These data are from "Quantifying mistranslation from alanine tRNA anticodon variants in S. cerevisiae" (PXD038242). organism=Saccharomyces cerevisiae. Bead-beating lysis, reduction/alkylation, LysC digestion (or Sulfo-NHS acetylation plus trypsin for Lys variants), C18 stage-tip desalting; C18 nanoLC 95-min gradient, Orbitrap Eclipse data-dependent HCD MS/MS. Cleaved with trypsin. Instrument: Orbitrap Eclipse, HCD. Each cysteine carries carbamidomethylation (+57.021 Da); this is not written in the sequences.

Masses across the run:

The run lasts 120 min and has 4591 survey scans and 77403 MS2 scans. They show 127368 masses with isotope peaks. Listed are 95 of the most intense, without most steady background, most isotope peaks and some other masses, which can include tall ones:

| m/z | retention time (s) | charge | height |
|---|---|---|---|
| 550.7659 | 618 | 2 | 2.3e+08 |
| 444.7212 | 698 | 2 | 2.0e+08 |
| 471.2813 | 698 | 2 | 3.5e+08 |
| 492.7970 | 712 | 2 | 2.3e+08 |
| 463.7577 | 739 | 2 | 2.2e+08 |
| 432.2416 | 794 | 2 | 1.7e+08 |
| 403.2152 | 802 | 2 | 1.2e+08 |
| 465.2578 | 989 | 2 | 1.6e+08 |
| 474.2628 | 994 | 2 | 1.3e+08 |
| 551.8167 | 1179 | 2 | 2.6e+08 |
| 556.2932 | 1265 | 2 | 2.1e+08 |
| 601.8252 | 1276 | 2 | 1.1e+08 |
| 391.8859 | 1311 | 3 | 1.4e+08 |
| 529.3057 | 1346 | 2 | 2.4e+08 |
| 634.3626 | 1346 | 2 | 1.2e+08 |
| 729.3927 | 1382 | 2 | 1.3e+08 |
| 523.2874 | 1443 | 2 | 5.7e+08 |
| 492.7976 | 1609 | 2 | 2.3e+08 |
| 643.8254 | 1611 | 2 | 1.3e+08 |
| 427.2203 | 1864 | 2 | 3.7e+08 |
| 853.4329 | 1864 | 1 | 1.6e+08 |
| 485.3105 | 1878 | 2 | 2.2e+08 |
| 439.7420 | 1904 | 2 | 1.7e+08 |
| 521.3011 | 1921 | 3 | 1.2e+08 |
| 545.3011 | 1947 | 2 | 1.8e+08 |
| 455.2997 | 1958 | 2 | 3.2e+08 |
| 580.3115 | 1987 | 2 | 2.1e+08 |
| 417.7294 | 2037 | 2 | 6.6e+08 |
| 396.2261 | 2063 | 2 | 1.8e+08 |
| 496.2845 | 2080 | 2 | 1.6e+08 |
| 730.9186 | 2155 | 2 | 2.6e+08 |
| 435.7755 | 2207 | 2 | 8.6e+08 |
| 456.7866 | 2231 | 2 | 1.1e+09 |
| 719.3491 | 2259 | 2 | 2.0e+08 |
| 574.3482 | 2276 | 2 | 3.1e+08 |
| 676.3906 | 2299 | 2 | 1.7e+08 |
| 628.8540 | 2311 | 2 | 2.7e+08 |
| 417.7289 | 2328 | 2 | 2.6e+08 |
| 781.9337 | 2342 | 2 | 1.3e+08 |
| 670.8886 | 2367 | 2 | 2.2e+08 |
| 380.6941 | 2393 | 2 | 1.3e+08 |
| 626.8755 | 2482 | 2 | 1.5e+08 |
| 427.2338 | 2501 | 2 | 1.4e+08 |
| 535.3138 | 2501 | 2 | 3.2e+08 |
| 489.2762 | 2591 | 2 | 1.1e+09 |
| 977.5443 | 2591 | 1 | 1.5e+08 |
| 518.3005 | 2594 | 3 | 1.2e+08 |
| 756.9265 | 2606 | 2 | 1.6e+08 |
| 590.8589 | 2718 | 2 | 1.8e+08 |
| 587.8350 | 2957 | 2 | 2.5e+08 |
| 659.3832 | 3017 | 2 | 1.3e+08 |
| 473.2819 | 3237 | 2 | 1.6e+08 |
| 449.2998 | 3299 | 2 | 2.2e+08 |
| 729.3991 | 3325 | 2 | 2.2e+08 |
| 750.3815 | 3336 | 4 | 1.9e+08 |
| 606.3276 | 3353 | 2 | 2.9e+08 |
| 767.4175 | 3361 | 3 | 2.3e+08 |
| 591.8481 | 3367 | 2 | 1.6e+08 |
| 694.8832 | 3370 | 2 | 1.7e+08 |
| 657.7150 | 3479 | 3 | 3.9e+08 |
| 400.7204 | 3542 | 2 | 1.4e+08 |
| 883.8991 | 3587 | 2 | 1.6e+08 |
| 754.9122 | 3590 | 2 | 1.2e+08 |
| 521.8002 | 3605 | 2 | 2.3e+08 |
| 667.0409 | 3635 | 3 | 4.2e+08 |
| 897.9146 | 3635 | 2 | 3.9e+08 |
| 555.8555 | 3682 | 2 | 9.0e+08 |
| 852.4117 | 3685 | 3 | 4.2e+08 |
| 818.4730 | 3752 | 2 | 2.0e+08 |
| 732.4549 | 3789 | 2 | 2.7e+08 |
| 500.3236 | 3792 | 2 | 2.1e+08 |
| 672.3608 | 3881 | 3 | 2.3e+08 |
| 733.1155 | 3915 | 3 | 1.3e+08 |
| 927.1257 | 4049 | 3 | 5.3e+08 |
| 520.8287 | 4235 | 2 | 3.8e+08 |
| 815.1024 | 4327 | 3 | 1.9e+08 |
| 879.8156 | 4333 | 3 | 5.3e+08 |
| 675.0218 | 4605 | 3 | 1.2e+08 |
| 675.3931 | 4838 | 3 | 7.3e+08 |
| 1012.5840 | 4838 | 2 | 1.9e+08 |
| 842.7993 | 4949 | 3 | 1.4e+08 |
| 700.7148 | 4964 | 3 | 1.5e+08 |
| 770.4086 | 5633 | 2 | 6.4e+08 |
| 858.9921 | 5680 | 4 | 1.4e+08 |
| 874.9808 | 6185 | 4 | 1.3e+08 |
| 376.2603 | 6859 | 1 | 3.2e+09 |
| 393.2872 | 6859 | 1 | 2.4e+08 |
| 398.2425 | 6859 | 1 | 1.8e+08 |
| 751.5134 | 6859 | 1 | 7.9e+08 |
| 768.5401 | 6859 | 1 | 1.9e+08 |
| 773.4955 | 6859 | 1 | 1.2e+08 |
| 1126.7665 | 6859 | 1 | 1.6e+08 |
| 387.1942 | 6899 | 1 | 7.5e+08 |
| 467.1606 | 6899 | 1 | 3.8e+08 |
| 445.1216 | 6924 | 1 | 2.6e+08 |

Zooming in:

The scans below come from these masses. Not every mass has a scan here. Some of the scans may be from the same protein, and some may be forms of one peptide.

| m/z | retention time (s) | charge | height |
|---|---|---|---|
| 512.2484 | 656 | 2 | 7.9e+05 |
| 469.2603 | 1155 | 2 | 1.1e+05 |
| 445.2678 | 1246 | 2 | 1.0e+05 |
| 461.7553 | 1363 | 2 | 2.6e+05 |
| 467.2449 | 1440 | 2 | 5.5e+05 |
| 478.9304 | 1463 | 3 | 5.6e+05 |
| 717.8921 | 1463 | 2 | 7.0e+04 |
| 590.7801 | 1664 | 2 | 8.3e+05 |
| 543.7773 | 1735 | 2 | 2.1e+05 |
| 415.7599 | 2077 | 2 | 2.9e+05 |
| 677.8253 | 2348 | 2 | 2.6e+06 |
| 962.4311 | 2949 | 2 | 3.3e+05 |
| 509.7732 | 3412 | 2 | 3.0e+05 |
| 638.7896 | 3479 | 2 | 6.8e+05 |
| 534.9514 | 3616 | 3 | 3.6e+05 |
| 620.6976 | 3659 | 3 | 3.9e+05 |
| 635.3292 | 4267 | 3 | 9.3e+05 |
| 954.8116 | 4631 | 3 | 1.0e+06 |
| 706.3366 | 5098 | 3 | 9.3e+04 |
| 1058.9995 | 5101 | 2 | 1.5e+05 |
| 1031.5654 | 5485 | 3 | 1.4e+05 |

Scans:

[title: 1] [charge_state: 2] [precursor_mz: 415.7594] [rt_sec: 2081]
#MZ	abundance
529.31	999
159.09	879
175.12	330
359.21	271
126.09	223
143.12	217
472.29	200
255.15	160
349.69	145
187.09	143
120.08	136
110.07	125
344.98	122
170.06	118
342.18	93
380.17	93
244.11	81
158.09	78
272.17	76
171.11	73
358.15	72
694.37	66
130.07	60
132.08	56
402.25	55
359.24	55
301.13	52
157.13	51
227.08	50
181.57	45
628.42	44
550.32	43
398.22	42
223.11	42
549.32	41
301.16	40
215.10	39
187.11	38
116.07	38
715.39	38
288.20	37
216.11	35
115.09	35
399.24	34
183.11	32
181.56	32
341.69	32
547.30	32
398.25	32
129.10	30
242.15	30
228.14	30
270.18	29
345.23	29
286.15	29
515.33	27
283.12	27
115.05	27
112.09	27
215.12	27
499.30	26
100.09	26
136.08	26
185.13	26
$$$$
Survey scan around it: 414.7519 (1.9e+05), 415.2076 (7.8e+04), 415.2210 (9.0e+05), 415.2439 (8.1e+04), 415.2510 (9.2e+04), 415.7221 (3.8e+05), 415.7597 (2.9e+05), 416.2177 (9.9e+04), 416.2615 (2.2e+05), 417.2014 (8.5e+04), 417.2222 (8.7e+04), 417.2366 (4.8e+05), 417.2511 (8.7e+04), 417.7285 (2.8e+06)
Peak annotations: no assignments
Best candidate: unidentified
Seems to contain ions of: GGWGISPR, charge 2, m/z 415.22; its peaks: b2 115.05, y1 175.12, y2 272.17, b3 301.13, b4 358.15, y3 359.21, y4 472.29, y5 529.31, y6 715.39

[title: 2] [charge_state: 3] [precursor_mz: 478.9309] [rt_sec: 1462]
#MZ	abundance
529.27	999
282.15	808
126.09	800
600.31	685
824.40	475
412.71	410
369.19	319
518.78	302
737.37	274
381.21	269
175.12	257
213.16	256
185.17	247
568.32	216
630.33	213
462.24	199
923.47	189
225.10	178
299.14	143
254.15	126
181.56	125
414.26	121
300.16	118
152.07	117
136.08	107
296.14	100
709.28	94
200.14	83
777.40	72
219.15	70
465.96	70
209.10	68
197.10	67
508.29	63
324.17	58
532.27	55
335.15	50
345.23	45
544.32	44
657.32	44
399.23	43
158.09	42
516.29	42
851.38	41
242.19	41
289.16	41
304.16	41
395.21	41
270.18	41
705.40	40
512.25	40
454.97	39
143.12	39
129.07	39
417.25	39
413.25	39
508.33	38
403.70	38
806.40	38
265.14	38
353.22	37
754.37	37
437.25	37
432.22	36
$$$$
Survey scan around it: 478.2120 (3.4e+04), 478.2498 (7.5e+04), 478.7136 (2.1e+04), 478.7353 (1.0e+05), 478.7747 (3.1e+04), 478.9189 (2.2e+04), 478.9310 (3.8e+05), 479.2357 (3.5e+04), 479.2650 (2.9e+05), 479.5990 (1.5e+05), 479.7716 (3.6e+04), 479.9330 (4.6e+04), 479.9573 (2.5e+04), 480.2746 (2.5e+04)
Peak annotations: y4 529.27, b2-H2O 282.15, immonium K(ac)-NH3 126.09, y5 600.31, y7 824.40, y7 2+ 412.71, y6 2+ 369.19, y9 2+ 518.78, y6 737.37, b3-H2O 381.21, y1 175.12, VL internal 213.16, VL-CO internal 185.17, y10 2+ 568.32, y8 2+ 462.24, y8 923.47, SH internal 225.10, b2 300.16, SHA internal 296.14, HA internal 209.10, SH-CO internal 197.10, VSH internal 324.17, b3 399.23, y1-NH3 158.09, K[Acetyl]V-CO internal 242.19, y2 304.16, VSHA internal 395.21, K[Acetyl]V internal 270.18, y4-NH3 512.25, immonium K(ac) 143.12, y7-H2O 2+ 403.70, y7-H2O 806.40, y4 2+ 265.14, LVSH internal 437.25, y3 432.22
Best candidate: EK[Acetyl]VLVSHAPQER, probability 99%
From: Putative tyrosine-protein phosphatase OCA1 (OCA1, P50946)

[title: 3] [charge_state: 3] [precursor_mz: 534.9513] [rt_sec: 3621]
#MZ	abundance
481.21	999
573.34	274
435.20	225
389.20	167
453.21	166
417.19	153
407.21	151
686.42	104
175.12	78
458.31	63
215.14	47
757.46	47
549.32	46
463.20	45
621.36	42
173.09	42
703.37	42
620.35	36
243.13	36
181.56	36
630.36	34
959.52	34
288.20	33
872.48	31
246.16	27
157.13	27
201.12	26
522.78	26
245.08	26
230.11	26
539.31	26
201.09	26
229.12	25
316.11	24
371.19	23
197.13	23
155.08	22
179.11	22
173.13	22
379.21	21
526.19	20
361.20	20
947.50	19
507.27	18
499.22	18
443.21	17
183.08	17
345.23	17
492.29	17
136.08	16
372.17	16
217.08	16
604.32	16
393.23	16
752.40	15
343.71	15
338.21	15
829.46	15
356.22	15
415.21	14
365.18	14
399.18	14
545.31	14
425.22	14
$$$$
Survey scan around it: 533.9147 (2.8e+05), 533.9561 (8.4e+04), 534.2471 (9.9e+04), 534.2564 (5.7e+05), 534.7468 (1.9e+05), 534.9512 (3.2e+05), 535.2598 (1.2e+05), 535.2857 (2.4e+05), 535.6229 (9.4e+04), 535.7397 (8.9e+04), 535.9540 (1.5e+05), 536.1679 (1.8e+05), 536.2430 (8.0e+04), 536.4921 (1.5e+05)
Peak annotations: no assignments
Best candidate: no reliable match

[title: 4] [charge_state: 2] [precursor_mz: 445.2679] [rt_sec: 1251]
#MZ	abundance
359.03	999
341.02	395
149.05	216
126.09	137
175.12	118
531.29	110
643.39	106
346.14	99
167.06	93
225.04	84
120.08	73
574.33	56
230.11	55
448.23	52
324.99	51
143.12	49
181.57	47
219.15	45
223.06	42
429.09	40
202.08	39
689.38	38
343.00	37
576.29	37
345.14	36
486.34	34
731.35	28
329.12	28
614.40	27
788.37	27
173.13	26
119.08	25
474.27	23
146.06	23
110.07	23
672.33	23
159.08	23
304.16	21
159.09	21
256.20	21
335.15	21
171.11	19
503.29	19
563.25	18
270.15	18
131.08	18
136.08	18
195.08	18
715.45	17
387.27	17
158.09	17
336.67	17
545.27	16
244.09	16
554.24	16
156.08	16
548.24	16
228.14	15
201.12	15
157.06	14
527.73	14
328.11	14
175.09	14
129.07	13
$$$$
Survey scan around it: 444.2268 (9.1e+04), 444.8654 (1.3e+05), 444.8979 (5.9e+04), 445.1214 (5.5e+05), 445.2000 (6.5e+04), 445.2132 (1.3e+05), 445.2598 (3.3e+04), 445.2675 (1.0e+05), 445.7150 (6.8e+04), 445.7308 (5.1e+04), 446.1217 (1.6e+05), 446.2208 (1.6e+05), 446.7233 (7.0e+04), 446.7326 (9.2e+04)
Peak annotations: immonium K(ac)-NH3 126.09, y1 175.12, y5 643.39, immonium F 120.08, immonium K(ac) 143.12, a2 219.15, b4 474.27, b3 304.16, y1-NH3 158.09
Best candidate: FVGK[Acetyl]K[Acetyl]AR, probability 30%
From: Pre-mRNA-processing protein 45 (PRP45, P28004), if the peptide is right

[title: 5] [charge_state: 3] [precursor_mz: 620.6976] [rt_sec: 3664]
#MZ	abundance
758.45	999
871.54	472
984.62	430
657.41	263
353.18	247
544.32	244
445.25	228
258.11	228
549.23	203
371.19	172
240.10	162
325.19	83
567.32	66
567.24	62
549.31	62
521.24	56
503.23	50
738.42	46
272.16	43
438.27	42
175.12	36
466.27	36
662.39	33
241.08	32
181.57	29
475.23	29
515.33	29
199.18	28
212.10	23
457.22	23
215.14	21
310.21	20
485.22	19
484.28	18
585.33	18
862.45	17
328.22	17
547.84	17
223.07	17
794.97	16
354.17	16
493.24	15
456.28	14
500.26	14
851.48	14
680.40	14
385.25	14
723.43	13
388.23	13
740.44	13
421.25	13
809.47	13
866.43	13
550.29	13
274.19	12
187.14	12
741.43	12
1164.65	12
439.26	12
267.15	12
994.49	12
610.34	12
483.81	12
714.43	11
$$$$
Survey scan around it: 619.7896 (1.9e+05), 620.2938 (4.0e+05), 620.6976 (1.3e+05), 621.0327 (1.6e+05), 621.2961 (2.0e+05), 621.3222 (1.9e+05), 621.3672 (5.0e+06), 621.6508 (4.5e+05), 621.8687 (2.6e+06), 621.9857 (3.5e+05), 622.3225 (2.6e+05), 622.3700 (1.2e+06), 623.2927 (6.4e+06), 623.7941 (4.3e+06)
Peak annotations: y12 2+ 738.42, b2 272.16, y1 175.12, y13 2+ 794.97, y6 851.48, b3 385.25, y5 723.43, y9 1164.65, y4 610.34
Best candidate: TK[Acetyl]LPTIEALQLQHK[Acetyl]R, probability 40%
From: Paxillin-like protein 1 (PXL1, P36166), if the peptide is right

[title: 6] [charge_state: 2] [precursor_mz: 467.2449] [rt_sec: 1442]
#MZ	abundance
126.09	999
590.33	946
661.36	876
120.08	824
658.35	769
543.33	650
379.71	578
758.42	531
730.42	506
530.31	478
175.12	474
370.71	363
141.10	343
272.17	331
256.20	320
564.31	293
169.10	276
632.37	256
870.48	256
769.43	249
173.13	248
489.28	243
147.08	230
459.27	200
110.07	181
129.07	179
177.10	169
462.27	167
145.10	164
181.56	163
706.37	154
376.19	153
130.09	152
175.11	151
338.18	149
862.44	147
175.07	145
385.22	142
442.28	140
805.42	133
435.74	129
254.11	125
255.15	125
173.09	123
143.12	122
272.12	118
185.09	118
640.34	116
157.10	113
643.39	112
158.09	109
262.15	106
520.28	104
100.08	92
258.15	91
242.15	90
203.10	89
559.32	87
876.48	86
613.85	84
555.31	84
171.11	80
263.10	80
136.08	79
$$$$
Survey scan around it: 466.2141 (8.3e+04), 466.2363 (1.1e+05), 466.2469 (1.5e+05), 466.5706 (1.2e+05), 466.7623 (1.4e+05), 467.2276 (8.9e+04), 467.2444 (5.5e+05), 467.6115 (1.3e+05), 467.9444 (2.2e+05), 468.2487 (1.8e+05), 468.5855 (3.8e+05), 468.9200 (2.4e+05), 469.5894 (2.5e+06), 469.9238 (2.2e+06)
Peak annotations: immonium K(ac)-NH3 126.09, immonium F 120.08, y5 658.35, y4 543.33, y1 175.12, y2 272.17, b2 129.07, y7 862.44, y3 442.28, y6 805.42, y2-NH3 255.15, immonium K(ac) 143.12, y5-H2O 640.34, y1-NH3 158.09
Best candidate: AGFDTK[Acetyl]PR, probability 99%
From: Paxillin-like protein 1 (PXL1, P36166)

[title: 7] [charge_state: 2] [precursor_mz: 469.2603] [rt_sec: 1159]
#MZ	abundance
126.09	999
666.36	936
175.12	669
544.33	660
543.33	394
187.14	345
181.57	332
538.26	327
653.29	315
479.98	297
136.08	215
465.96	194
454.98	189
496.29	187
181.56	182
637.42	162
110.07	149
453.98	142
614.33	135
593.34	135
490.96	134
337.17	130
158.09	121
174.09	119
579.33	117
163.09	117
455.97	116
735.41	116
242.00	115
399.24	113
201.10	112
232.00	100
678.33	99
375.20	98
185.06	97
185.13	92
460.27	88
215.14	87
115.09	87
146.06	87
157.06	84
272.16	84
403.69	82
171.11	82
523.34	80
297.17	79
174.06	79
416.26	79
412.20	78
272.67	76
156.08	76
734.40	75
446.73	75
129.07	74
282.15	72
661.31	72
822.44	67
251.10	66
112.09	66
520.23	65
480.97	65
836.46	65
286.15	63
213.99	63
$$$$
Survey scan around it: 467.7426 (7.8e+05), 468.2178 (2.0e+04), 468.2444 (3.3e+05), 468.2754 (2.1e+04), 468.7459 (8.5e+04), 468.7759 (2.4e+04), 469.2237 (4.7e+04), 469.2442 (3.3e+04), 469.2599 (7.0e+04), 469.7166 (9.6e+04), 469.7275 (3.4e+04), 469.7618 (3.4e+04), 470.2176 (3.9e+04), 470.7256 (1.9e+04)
Peak annotations: immonium K(ac)-NH3 126.09, y5 666.36, y1 175.12, immonium Y 136.08, y1-NH3 158.09, y4 579.33, y3-NH3 399.24, b2 272.16, y3 416.26, immonium R-NH3 112.09, y6 836.46, y2-NH3 286.15
Best candidate: TK[Acetyl]SYIQR, probability 99%
From: Pre-mRNA-processing protein 45 (PRP45, P28004)

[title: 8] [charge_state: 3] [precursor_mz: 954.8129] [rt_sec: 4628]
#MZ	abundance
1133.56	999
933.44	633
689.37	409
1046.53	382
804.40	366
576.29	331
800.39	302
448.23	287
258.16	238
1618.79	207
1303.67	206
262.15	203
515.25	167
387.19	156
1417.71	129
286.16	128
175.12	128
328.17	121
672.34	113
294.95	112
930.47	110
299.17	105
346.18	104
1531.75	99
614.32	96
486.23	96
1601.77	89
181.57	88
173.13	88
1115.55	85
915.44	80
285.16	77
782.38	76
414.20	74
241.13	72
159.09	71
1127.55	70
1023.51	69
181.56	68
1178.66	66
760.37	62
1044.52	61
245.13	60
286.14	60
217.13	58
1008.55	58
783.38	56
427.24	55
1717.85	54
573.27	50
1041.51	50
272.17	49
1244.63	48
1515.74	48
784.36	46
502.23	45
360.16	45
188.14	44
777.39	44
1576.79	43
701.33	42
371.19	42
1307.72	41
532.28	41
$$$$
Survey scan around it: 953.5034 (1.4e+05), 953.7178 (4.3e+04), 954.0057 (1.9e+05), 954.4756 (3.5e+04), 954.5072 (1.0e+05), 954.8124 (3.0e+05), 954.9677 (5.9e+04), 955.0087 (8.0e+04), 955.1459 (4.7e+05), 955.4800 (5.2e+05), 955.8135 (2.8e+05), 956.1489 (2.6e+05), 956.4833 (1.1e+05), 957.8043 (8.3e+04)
Peak annotations: y9 1133.56, y7 933.44, y5 689.37, y8 1046.53, y6 804.40, y4 576.29, b6 800.39, y3 448.23, a2 258.16, y13 1618.79, y10 1303.67, y2 262.15, TDK[Acetyl]Q internal 515.25, TDK[Acetyl] internal 387.19, y11 1417.71, b2 286.16, y1 175.12, PFT-H2O internal 328.17, b5 672.34, K[Acetyl]Q internal 299.17, PFT internal 346.18, y12 1531.75, SNNK[Acetyl] internal 486.23, y13-NH3 1601.77, y9-H2O 1115.55, y7-H2O 915.44, NK[Acetyl] internal 285.16, b6-H2O 782.38, DK[Acetyl]Q internal 414.20, immonium W 159.09, b9-H2O 1127.55, y17-NH3 2+ 1023.51, b8 1044.52, PF internal 245.13, DK[Acetyl] internal 286.14, PF-CO internal 217.13, b6-NH3 783.38, y14 1717.85, b10 1244.63, b4 502.23, PFTVS internal 532.28
Best candidate: WVTDK[Acetyl]QPFTVSNNK[Acetyl]SIEDIQWSR, probability 90%
From: Ribosome assembly protein RRB1 (RRB1, Q04225)

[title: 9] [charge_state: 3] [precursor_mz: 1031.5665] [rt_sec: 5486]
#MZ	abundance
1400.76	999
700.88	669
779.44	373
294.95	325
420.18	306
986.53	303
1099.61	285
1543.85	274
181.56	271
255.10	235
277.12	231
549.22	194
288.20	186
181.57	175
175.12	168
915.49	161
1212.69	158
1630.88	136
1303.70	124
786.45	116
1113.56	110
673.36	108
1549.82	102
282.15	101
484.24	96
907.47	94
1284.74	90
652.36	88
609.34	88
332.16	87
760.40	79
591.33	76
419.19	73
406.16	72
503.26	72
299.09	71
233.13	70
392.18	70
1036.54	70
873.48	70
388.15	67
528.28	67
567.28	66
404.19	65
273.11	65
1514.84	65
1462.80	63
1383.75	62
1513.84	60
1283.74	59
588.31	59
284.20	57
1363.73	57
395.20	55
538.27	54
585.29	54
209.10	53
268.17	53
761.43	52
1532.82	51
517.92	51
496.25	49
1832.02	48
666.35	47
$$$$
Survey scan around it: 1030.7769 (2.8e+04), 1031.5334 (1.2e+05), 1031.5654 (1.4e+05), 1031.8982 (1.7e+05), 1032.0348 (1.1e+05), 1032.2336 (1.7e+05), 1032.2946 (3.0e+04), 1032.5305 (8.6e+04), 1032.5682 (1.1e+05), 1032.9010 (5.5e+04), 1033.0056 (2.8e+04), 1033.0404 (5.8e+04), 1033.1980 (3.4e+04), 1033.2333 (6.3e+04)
Peak annotations: b7 779.44, y8 986.53, y9 1099.61, y13 1543.85, y1 175.12, y7 915.49, y10 1212.69, y14 1630.88, y6 786.45, y5 673.36, b14 1549.82, K[Acetyl]PSE internal 484.24, y11 iso1 1284.74, b6 609.34, PYA internal 332.16, b6-H2O 591.33, SPYA internal 419.19, y4 503.26, y3 404.19, b13 1462.80, y11 1283.74, b12 1363.73, b4 395.20, b10-NH3 2+ 538.27, PSEK[Acetyl]T internal 585.29, b2 209.10, b7-H2O 761.43, b5 496.25
Best candidate: AHSVTIK[Acetyl]PSEK[Acetyl]TVSPYAILAELK[Acetyl]VNDR, probability 90%
From: Putative oxidoreductase TDA3 (TDA3, P38758)

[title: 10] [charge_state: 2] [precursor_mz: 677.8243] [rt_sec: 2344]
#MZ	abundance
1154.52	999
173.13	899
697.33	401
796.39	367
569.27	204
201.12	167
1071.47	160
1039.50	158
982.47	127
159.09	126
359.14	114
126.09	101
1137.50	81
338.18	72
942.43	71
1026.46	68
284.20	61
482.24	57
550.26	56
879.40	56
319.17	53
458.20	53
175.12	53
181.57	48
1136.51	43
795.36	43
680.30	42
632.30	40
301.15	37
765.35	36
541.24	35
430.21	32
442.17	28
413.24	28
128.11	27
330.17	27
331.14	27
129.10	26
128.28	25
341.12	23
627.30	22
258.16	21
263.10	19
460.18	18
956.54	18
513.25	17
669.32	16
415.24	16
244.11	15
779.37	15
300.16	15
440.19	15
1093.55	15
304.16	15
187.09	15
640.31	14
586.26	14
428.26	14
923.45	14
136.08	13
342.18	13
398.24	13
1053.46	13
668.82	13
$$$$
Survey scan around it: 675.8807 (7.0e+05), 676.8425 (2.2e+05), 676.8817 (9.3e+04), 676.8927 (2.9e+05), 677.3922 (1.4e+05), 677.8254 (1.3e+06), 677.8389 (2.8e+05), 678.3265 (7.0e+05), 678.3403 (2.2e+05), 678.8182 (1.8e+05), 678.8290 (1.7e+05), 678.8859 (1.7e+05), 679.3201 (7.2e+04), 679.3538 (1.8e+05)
Peak annotations: no assignments
Best candidate: not identified

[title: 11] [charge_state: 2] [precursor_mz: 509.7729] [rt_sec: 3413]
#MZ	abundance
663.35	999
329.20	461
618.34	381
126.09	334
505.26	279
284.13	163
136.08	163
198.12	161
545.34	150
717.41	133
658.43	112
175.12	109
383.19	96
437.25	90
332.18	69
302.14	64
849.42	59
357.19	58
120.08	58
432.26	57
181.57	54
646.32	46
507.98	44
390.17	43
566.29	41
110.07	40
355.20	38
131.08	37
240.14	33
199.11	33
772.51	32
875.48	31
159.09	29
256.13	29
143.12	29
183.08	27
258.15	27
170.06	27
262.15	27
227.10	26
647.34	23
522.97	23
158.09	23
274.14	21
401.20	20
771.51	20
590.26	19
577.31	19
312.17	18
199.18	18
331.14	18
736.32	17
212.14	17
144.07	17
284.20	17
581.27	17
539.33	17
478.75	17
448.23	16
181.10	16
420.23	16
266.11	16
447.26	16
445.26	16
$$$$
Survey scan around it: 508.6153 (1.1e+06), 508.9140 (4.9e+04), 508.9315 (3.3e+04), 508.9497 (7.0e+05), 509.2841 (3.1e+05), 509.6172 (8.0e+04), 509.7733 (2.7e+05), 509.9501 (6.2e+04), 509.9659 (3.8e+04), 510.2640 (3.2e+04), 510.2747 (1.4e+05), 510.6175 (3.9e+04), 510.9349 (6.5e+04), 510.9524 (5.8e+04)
Peak annotations: y5 618.34, y4 505.26, b3-H2O 284.13, y6 717.41, y1 175.12, b4-H2O 383.19, b3 302.14, GTV-H2O internal 240.14, y8 875.48, b2-H2O 183.08, GTV internal 258.15, y1-NH3 158.09, a3 274.14, b4 401.20, IGC internal 331.14, b1 144.07, y3 448.23
Best candidate: [Acetyl]-TGTVIGCLR, probability 90%
From: Putative tyrosine-protein phosphatase OCA1 (OCA1, P50946)

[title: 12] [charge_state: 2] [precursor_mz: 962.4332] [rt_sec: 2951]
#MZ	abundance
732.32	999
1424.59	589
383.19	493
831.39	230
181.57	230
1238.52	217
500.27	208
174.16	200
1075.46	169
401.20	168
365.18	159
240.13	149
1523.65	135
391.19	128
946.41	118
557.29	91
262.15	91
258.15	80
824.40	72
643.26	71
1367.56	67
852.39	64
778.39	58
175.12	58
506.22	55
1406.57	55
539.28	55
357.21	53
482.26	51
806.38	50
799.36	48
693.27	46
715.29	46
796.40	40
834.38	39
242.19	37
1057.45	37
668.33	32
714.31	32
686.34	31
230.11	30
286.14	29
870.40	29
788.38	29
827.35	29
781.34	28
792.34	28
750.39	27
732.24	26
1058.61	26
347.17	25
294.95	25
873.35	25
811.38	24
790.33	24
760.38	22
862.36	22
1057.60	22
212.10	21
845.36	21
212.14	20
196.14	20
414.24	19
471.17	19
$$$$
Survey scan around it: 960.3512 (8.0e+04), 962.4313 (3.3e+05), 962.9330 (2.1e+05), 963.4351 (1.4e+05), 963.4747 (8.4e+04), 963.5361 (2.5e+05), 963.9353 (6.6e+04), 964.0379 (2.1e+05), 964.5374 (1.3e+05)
Peak annotations: y6 732.32, y12 1424.59, b3-H2O 383.19, y7 831.39, y10 1238.52, b4 500.27, y9 1075.46, b3 401.20, SK[Acetyl]-H2O internal 240.13, y13 1523.65, y3 391.19, y8 946.41, b5 557.29, y2 262.15, SK[Acetyl] internal 258.15, y11 1367.56, y1 175.12, y4 506.22, y12-H2O 1406.57, b5-H2O 539.28, SK[Acetyl]V internal 357.21, b4-H2O 482.26, y6-NH3 715.29, y9-H2O 1057.45, b6-H2O 668.33, y6-H2O 714.31, b6 686.34, VGE internal 286.14, SK[Acetyl]VG internal 414.24, PEDE internal 471.17
Best candidate: [Acetyl]-TSK[Acetyl]VGEYEDVPEDESR, probability 99%
From: Putative tyrosine-protein phosphatase OCA1 (OCA1, P50946)

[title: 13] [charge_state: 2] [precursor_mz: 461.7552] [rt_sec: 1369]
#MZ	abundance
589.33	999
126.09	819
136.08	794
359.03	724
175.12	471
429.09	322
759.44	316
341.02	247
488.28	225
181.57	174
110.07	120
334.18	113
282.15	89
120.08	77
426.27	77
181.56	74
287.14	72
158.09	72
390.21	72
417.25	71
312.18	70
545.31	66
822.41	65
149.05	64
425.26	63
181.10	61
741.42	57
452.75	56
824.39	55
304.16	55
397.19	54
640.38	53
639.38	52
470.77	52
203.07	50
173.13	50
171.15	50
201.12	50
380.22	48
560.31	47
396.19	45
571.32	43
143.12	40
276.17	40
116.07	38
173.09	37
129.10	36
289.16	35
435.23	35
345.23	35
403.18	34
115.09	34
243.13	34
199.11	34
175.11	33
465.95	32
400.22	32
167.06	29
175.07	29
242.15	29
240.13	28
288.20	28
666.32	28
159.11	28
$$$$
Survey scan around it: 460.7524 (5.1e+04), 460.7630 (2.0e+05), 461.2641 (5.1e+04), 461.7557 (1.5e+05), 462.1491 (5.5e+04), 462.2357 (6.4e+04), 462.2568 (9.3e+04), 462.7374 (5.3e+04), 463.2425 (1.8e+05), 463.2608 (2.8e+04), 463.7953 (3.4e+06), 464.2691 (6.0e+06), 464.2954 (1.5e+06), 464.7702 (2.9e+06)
Peak annotations: y5 589.33, immonium K(ac)-NH3 126.09, immonium Y 136.08, y1 175.12, y6 759.44, y4 488.28, b2 334.18, y2-NH3 287.14, y1-NH3 158.09, y3 417.25, y6-H2O 741.42, precursor-H2O 2+ 452.75, y2 304.16, y6 2+ 380.22, y5-H2O 571.32, immonium K(ac) 143.12, TA internal 173.09, b3 435.23, LE internal 243.13, y3-NH3 400.22
Best candidate: YK[Acetyl]TALER, probability 99%
From: Paxillin-like protein 1 (PXL1, P36166)

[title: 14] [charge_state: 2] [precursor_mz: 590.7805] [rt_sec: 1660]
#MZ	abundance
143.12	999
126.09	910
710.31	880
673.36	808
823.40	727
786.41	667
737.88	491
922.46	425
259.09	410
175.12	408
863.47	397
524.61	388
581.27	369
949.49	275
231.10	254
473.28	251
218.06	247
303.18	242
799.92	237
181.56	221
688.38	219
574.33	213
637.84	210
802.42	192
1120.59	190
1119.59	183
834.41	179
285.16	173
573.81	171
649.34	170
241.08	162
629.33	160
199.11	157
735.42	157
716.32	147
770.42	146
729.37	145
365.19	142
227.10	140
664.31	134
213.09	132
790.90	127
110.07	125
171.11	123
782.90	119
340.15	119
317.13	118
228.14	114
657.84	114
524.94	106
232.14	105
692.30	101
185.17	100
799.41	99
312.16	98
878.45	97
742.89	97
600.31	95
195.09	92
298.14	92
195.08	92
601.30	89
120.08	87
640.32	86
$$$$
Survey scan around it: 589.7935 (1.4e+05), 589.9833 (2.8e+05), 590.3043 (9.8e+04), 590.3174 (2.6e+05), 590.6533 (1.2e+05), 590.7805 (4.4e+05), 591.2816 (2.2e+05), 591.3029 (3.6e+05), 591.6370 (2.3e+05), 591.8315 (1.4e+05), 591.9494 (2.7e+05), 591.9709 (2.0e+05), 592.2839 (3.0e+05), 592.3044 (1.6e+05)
Peak annotations: y5 710.31, y6 823.40, y7 922.46, b2 259.09, y1 175.12, y4 581.27, a2 231.10, b2-H2O 241.08, b3-H2O 340.15, y5-H2O 692.30
Best candidate: EEVIENYER, probability 99%
From: Putative oxidoreductase TDA3 (TDA3, P38758)

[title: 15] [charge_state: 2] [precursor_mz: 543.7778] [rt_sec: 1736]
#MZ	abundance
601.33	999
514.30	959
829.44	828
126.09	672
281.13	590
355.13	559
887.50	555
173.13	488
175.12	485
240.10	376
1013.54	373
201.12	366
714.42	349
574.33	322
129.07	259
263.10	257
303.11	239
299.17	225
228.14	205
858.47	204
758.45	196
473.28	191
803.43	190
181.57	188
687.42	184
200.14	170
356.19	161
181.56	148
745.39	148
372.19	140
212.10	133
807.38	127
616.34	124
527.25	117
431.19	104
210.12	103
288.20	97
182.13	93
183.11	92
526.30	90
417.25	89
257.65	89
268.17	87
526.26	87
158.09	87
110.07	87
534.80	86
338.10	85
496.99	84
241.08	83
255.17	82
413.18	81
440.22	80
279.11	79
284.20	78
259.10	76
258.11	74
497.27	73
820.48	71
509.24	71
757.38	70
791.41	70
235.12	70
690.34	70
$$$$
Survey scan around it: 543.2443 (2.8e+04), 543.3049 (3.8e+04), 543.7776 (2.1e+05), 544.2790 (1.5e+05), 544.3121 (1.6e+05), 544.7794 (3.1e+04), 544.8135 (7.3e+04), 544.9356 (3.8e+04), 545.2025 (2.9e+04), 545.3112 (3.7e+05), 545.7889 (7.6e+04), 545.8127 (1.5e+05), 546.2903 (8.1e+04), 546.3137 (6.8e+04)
Peak annotations: y5 601.33, y4 514.30, y7 829.44, b3-H2O 355.13, y1 175.12, b2-H2O 240.10, y6 714.42, y3 417.25, y4 2+ 257.65, y1-NH3 158.09, b2-NH3 241.08, b2 258.11, y4-NH3 497.27
Best candidate: EQDLSPIER, probability 99%
From: Paxillin-like protein 1 (PXL1, P36166)

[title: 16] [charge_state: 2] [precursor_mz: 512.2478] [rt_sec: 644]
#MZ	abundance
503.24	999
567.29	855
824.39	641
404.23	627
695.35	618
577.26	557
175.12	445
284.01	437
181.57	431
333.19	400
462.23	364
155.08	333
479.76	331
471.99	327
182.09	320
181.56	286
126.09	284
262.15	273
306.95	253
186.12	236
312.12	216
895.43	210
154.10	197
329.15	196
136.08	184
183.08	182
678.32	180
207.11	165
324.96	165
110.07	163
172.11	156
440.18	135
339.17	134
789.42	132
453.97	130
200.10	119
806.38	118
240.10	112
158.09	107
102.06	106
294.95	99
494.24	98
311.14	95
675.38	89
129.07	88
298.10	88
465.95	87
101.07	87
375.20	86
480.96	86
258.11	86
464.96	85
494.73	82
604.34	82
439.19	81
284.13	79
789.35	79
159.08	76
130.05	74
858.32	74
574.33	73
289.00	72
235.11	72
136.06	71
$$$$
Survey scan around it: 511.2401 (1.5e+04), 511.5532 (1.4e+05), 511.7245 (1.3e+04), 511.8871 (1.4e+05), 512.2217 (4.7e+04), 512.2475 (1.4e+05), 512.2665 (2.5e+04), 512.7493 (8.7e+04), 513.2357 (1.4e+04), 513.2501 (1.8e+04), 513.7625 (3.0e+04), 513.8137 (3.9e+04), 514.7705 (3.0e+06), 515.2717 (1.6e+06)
Peak annotations: precursor-H2O 2+ 503.24, y5 567.29, y7 824.39, y4 404.23, y6 695.35, y1 175.12, y3 333.19, b2-H2O 182.09, y2 262.15, b3-NH3 312.12, y8 895.43, b3 329.15, immonium Y 136.08, b2-NH3 183.08, y6-NH3 678.32, YA-CO internal 207.11, a2 172.11, b4-NH3 440.18, y6-H2O 2+ 339.17, b2 200.10, y7-H2O 806.38, EQ-H2O internal 240.10, y1-NH3 158.09, immonium E 102.06, b3-H2O 311.14, a1 101.07, EQ internal 258.11, b4-H2O 439.19, AS internal 159.08, YA internal 235.11
Best candidate: QAEQYAASR, probability 99%
From: Paxillin-like protein 1 (PXL1, P36166)

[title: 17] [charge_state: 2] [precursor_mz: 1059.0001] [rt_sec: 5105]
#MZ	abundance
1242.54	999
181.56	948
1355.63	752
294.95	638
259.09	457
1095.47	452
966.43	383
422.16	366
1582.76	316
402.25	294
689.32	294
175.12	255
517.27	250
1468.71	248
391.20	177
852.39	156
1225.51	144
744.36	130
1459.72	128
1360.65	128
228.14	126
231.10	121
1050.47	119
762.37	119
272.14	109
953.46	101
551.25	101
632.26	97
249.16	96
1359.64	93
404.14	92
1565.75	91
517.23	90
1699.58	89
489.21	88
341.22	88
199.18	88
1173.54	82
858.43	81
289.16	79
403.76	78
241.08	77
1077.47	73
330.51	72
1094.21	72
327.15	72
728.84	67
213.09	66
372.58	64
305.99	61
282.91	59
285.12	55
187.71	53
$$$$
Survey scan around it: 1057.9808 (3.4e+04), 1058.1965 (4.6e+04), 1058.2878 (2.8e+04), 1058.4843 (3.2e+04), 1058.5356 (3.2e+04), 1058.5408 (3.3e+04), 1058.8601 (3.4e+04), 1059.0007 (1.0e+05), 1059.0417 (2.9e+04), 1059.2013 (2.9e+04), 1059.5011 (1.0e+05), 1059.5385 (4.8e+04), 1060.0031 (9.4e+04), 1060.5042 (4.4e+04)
Peak annotations: y10 1242.54, y11 1355.63, b2 259.09, y9 1095.47, y8 966.43, b3 422.16, y13 1582.76, y3 402.25, y6 689.32, y1 175.12, y4 517.27, y12 1468.71, YLN internal 391.20, y7 852.39, y10-NH3 1225.51, b6-H2O 744.36, LN internal 228.14, a2 231.10, b6 762.37, y2-NH3 272.14, b5-NH3 632.26, b3-H2O 404.14, b4-H2O 517.23, LNL internal 341.22, b7-NH3 858.43, y2 289.16, b2-H2O 241.08, y9-H2O 1077.47
Best candidate: EEYLNLLFENYGDDINR, probability 99%
From: Ribosome assembly protein 3 (RSA3, Q05942)

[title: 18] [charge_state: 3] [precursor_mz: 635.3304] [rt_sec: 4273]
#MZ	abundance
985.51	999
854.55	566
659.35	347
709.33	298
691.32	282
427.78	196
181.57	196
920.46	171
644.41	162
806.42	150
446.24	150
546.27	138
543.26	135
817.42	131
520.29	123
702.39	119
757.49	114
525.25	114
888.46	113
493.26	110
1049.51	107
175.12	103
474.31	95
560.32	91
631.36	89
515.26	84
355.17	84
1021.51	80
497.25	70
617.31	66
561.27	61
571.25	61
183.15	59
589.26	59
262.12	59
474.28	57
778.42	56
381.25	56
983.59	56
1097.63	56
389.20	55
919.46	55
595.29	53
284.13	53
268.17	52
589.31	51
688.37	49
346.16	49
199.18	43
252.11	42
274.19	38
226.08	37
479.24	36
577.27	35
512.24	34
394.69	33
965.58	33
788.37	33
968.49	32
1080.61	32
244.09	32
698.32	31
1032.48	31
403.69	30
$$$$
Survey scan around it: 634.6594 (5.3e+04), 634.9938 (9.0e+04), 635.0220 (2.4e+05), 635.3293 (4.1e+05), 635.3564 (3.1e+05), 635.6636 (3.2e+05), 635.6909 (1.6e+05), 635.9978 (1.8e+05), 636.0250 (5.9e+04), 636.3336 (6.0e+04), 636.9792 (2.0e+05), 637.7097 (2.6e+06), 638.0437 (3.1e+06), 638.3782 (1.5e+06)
Peak annotations: y8 985.51, b6 709.33, b6-H2O 691.32, y6 817.42, y5 702.39, y7 888.46, y8 2+ 493.26, y1 175.12, b6 2+ 355.17, y3 474.28, b8 919.46, b5 595.29, PAD internal 284.13, y4 589.31, b6-H2O 2+ 346.16, NIHN internal 479.24, b5-H2O 577.27, PADLD internal 512.24, b7-H2O 2+ 394.69, b7-H2O 788.37, y8-NH3 968.49, PADLDW internal 698.32, b7 2+ 403.69
Best candidate: ETNIHNPLPADLDWIR, probability 98%
From: Putative oxidoreductase TDA3 (TDA3, P38758)

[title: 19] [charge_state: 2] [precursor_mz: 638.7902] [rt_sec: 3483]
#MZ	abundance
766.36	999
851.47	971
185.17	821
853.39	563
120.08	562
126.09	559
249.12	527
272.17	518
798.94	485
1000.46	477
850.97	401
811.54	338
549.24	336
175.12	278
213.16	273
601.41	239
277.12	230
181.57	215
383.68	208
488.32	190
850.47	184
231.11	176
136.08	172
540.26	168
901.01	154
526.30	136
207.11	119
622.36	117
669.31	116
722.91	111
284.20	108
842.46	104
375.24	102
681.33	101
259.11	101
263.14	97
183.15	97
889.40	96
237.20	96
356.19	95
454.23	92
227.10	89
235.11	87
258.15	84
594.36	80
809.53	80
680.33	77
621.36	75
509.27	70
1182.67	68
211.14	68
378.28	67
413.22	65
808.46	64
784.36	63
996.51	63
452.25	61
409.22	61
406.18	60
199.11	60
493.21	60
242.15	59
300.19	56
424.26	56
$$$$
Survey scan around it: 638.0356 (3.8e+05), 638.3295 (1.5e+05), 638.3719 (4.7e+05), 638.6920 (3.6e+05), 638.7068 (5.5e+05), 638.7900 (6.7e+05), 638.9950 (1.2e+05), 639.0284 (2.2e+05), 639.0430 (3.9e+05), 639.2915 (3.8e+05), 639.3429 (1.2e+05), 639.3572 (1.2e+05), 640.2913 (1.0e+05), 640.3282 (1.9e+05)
Peak annotations: y6 766.36, y7 853.39, immonium F 120.08, a2 249.12, y8 1000.46, y1 175.12, b2 277.12, y6 2+ 383.68, immonium Y 136.08, y4 540.26, y5 669.31, b2-H2O 259.11, y3 409.22, b3-H2O 406.18, b4-H2O 493.21
Best candidate: EFFSPEMYAR, probability 99%
From: Putative oxidoreductase TDA3 (TDA3, P38758)

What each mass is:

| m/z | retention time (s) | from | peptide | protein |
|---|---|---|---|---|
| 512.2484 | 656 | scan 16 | QAEQYAASR | PXL1 |
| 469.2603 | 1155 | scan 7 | TK[Acetyl]SYIQR | PRP45 |
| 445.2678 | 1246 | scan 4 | FVGK[Acetyl]K[Acetyl]AR (only a guess) | PRP45, if the peptide is right |
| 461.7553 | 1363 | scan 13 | YK[Acetyl]TALER | PXL1 |
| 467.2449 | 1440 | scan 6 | AGFDTK[Acetyl]PR | PXL1 |
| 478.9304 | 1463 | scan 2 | EK[Acetyl]VLVSHAPQER | OCA1 |
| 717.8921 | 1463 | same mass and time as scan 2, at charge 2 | EK[Acetyl]VLVSHAPQER | OCA1 |
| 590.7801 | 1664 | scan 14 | EEVIENYER | TDA3 |
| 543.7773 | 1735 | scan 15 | EQDLSPIER | PXL1 |
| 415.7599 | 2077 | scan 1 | not assigned | - |
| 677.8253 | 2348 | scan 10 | not assigned | - |
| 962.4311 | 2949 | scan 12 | [Acetyl]-TSK[Acetyl]VGEYEDVPEDESR | OCA1 |
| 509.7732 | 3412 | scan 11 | [Acetyl]-TGTVIGCLR | OCA1 |
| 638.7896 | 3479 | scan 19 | EFFSPEMYAR | TDA3 |
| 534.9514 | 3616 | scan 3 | not assigned | - |
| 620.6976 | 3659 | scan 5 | TK[Acetyl]LPTIEALQLQHK[Acetyl]R (only a guess) | PXL1, if the peptide is right |
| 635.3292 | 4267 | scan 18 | ETNIHNPLPADLDWIR | TDA3 |
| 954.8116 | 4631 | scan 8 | WVTDK[Acetyl]QPFTVSNNK[Acetyl]SIEDIQWSR | RRB1 |
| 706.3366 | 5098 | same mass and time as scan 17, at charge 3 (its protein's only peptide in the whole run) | EEYLNLLFENYGDDINR | RSA3 (rests on one peptide) |
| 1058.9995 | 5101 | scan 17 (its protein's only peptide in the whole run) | EEYLNLLFENYGDDINR | RSA3 (rests on one peptide) |
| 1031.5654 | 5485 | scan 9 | AHSVTIK[Acetyl]PSEK[Acetyl]TVSPYAILAELK[Acetyl]VNDR | TDA3 |

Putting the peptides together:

- Scans 2, 11 and 12: 3 peptides of Putative tyrosine-protein phosphatase OCA1 (OCA1, P50946). These scans cover residues 2-17, 55-66 and 175-183 of its 238 residues.
- Scans 6, 13, 15 and 16: 4 peptides of Paxillin-like protein 1 (PXL1, P36166). These scans cover residues 19-33, 149-157 and 189-197 of its 706 residues. Scan 5 may belong here too.
- Scans 9, 14, 18 and 19: 4 peptides of Putative oxidoreductase TDA3 (TDA3, P38758). These scans cover residues 119-127, 219-234 and 359-395 of its 523 residues.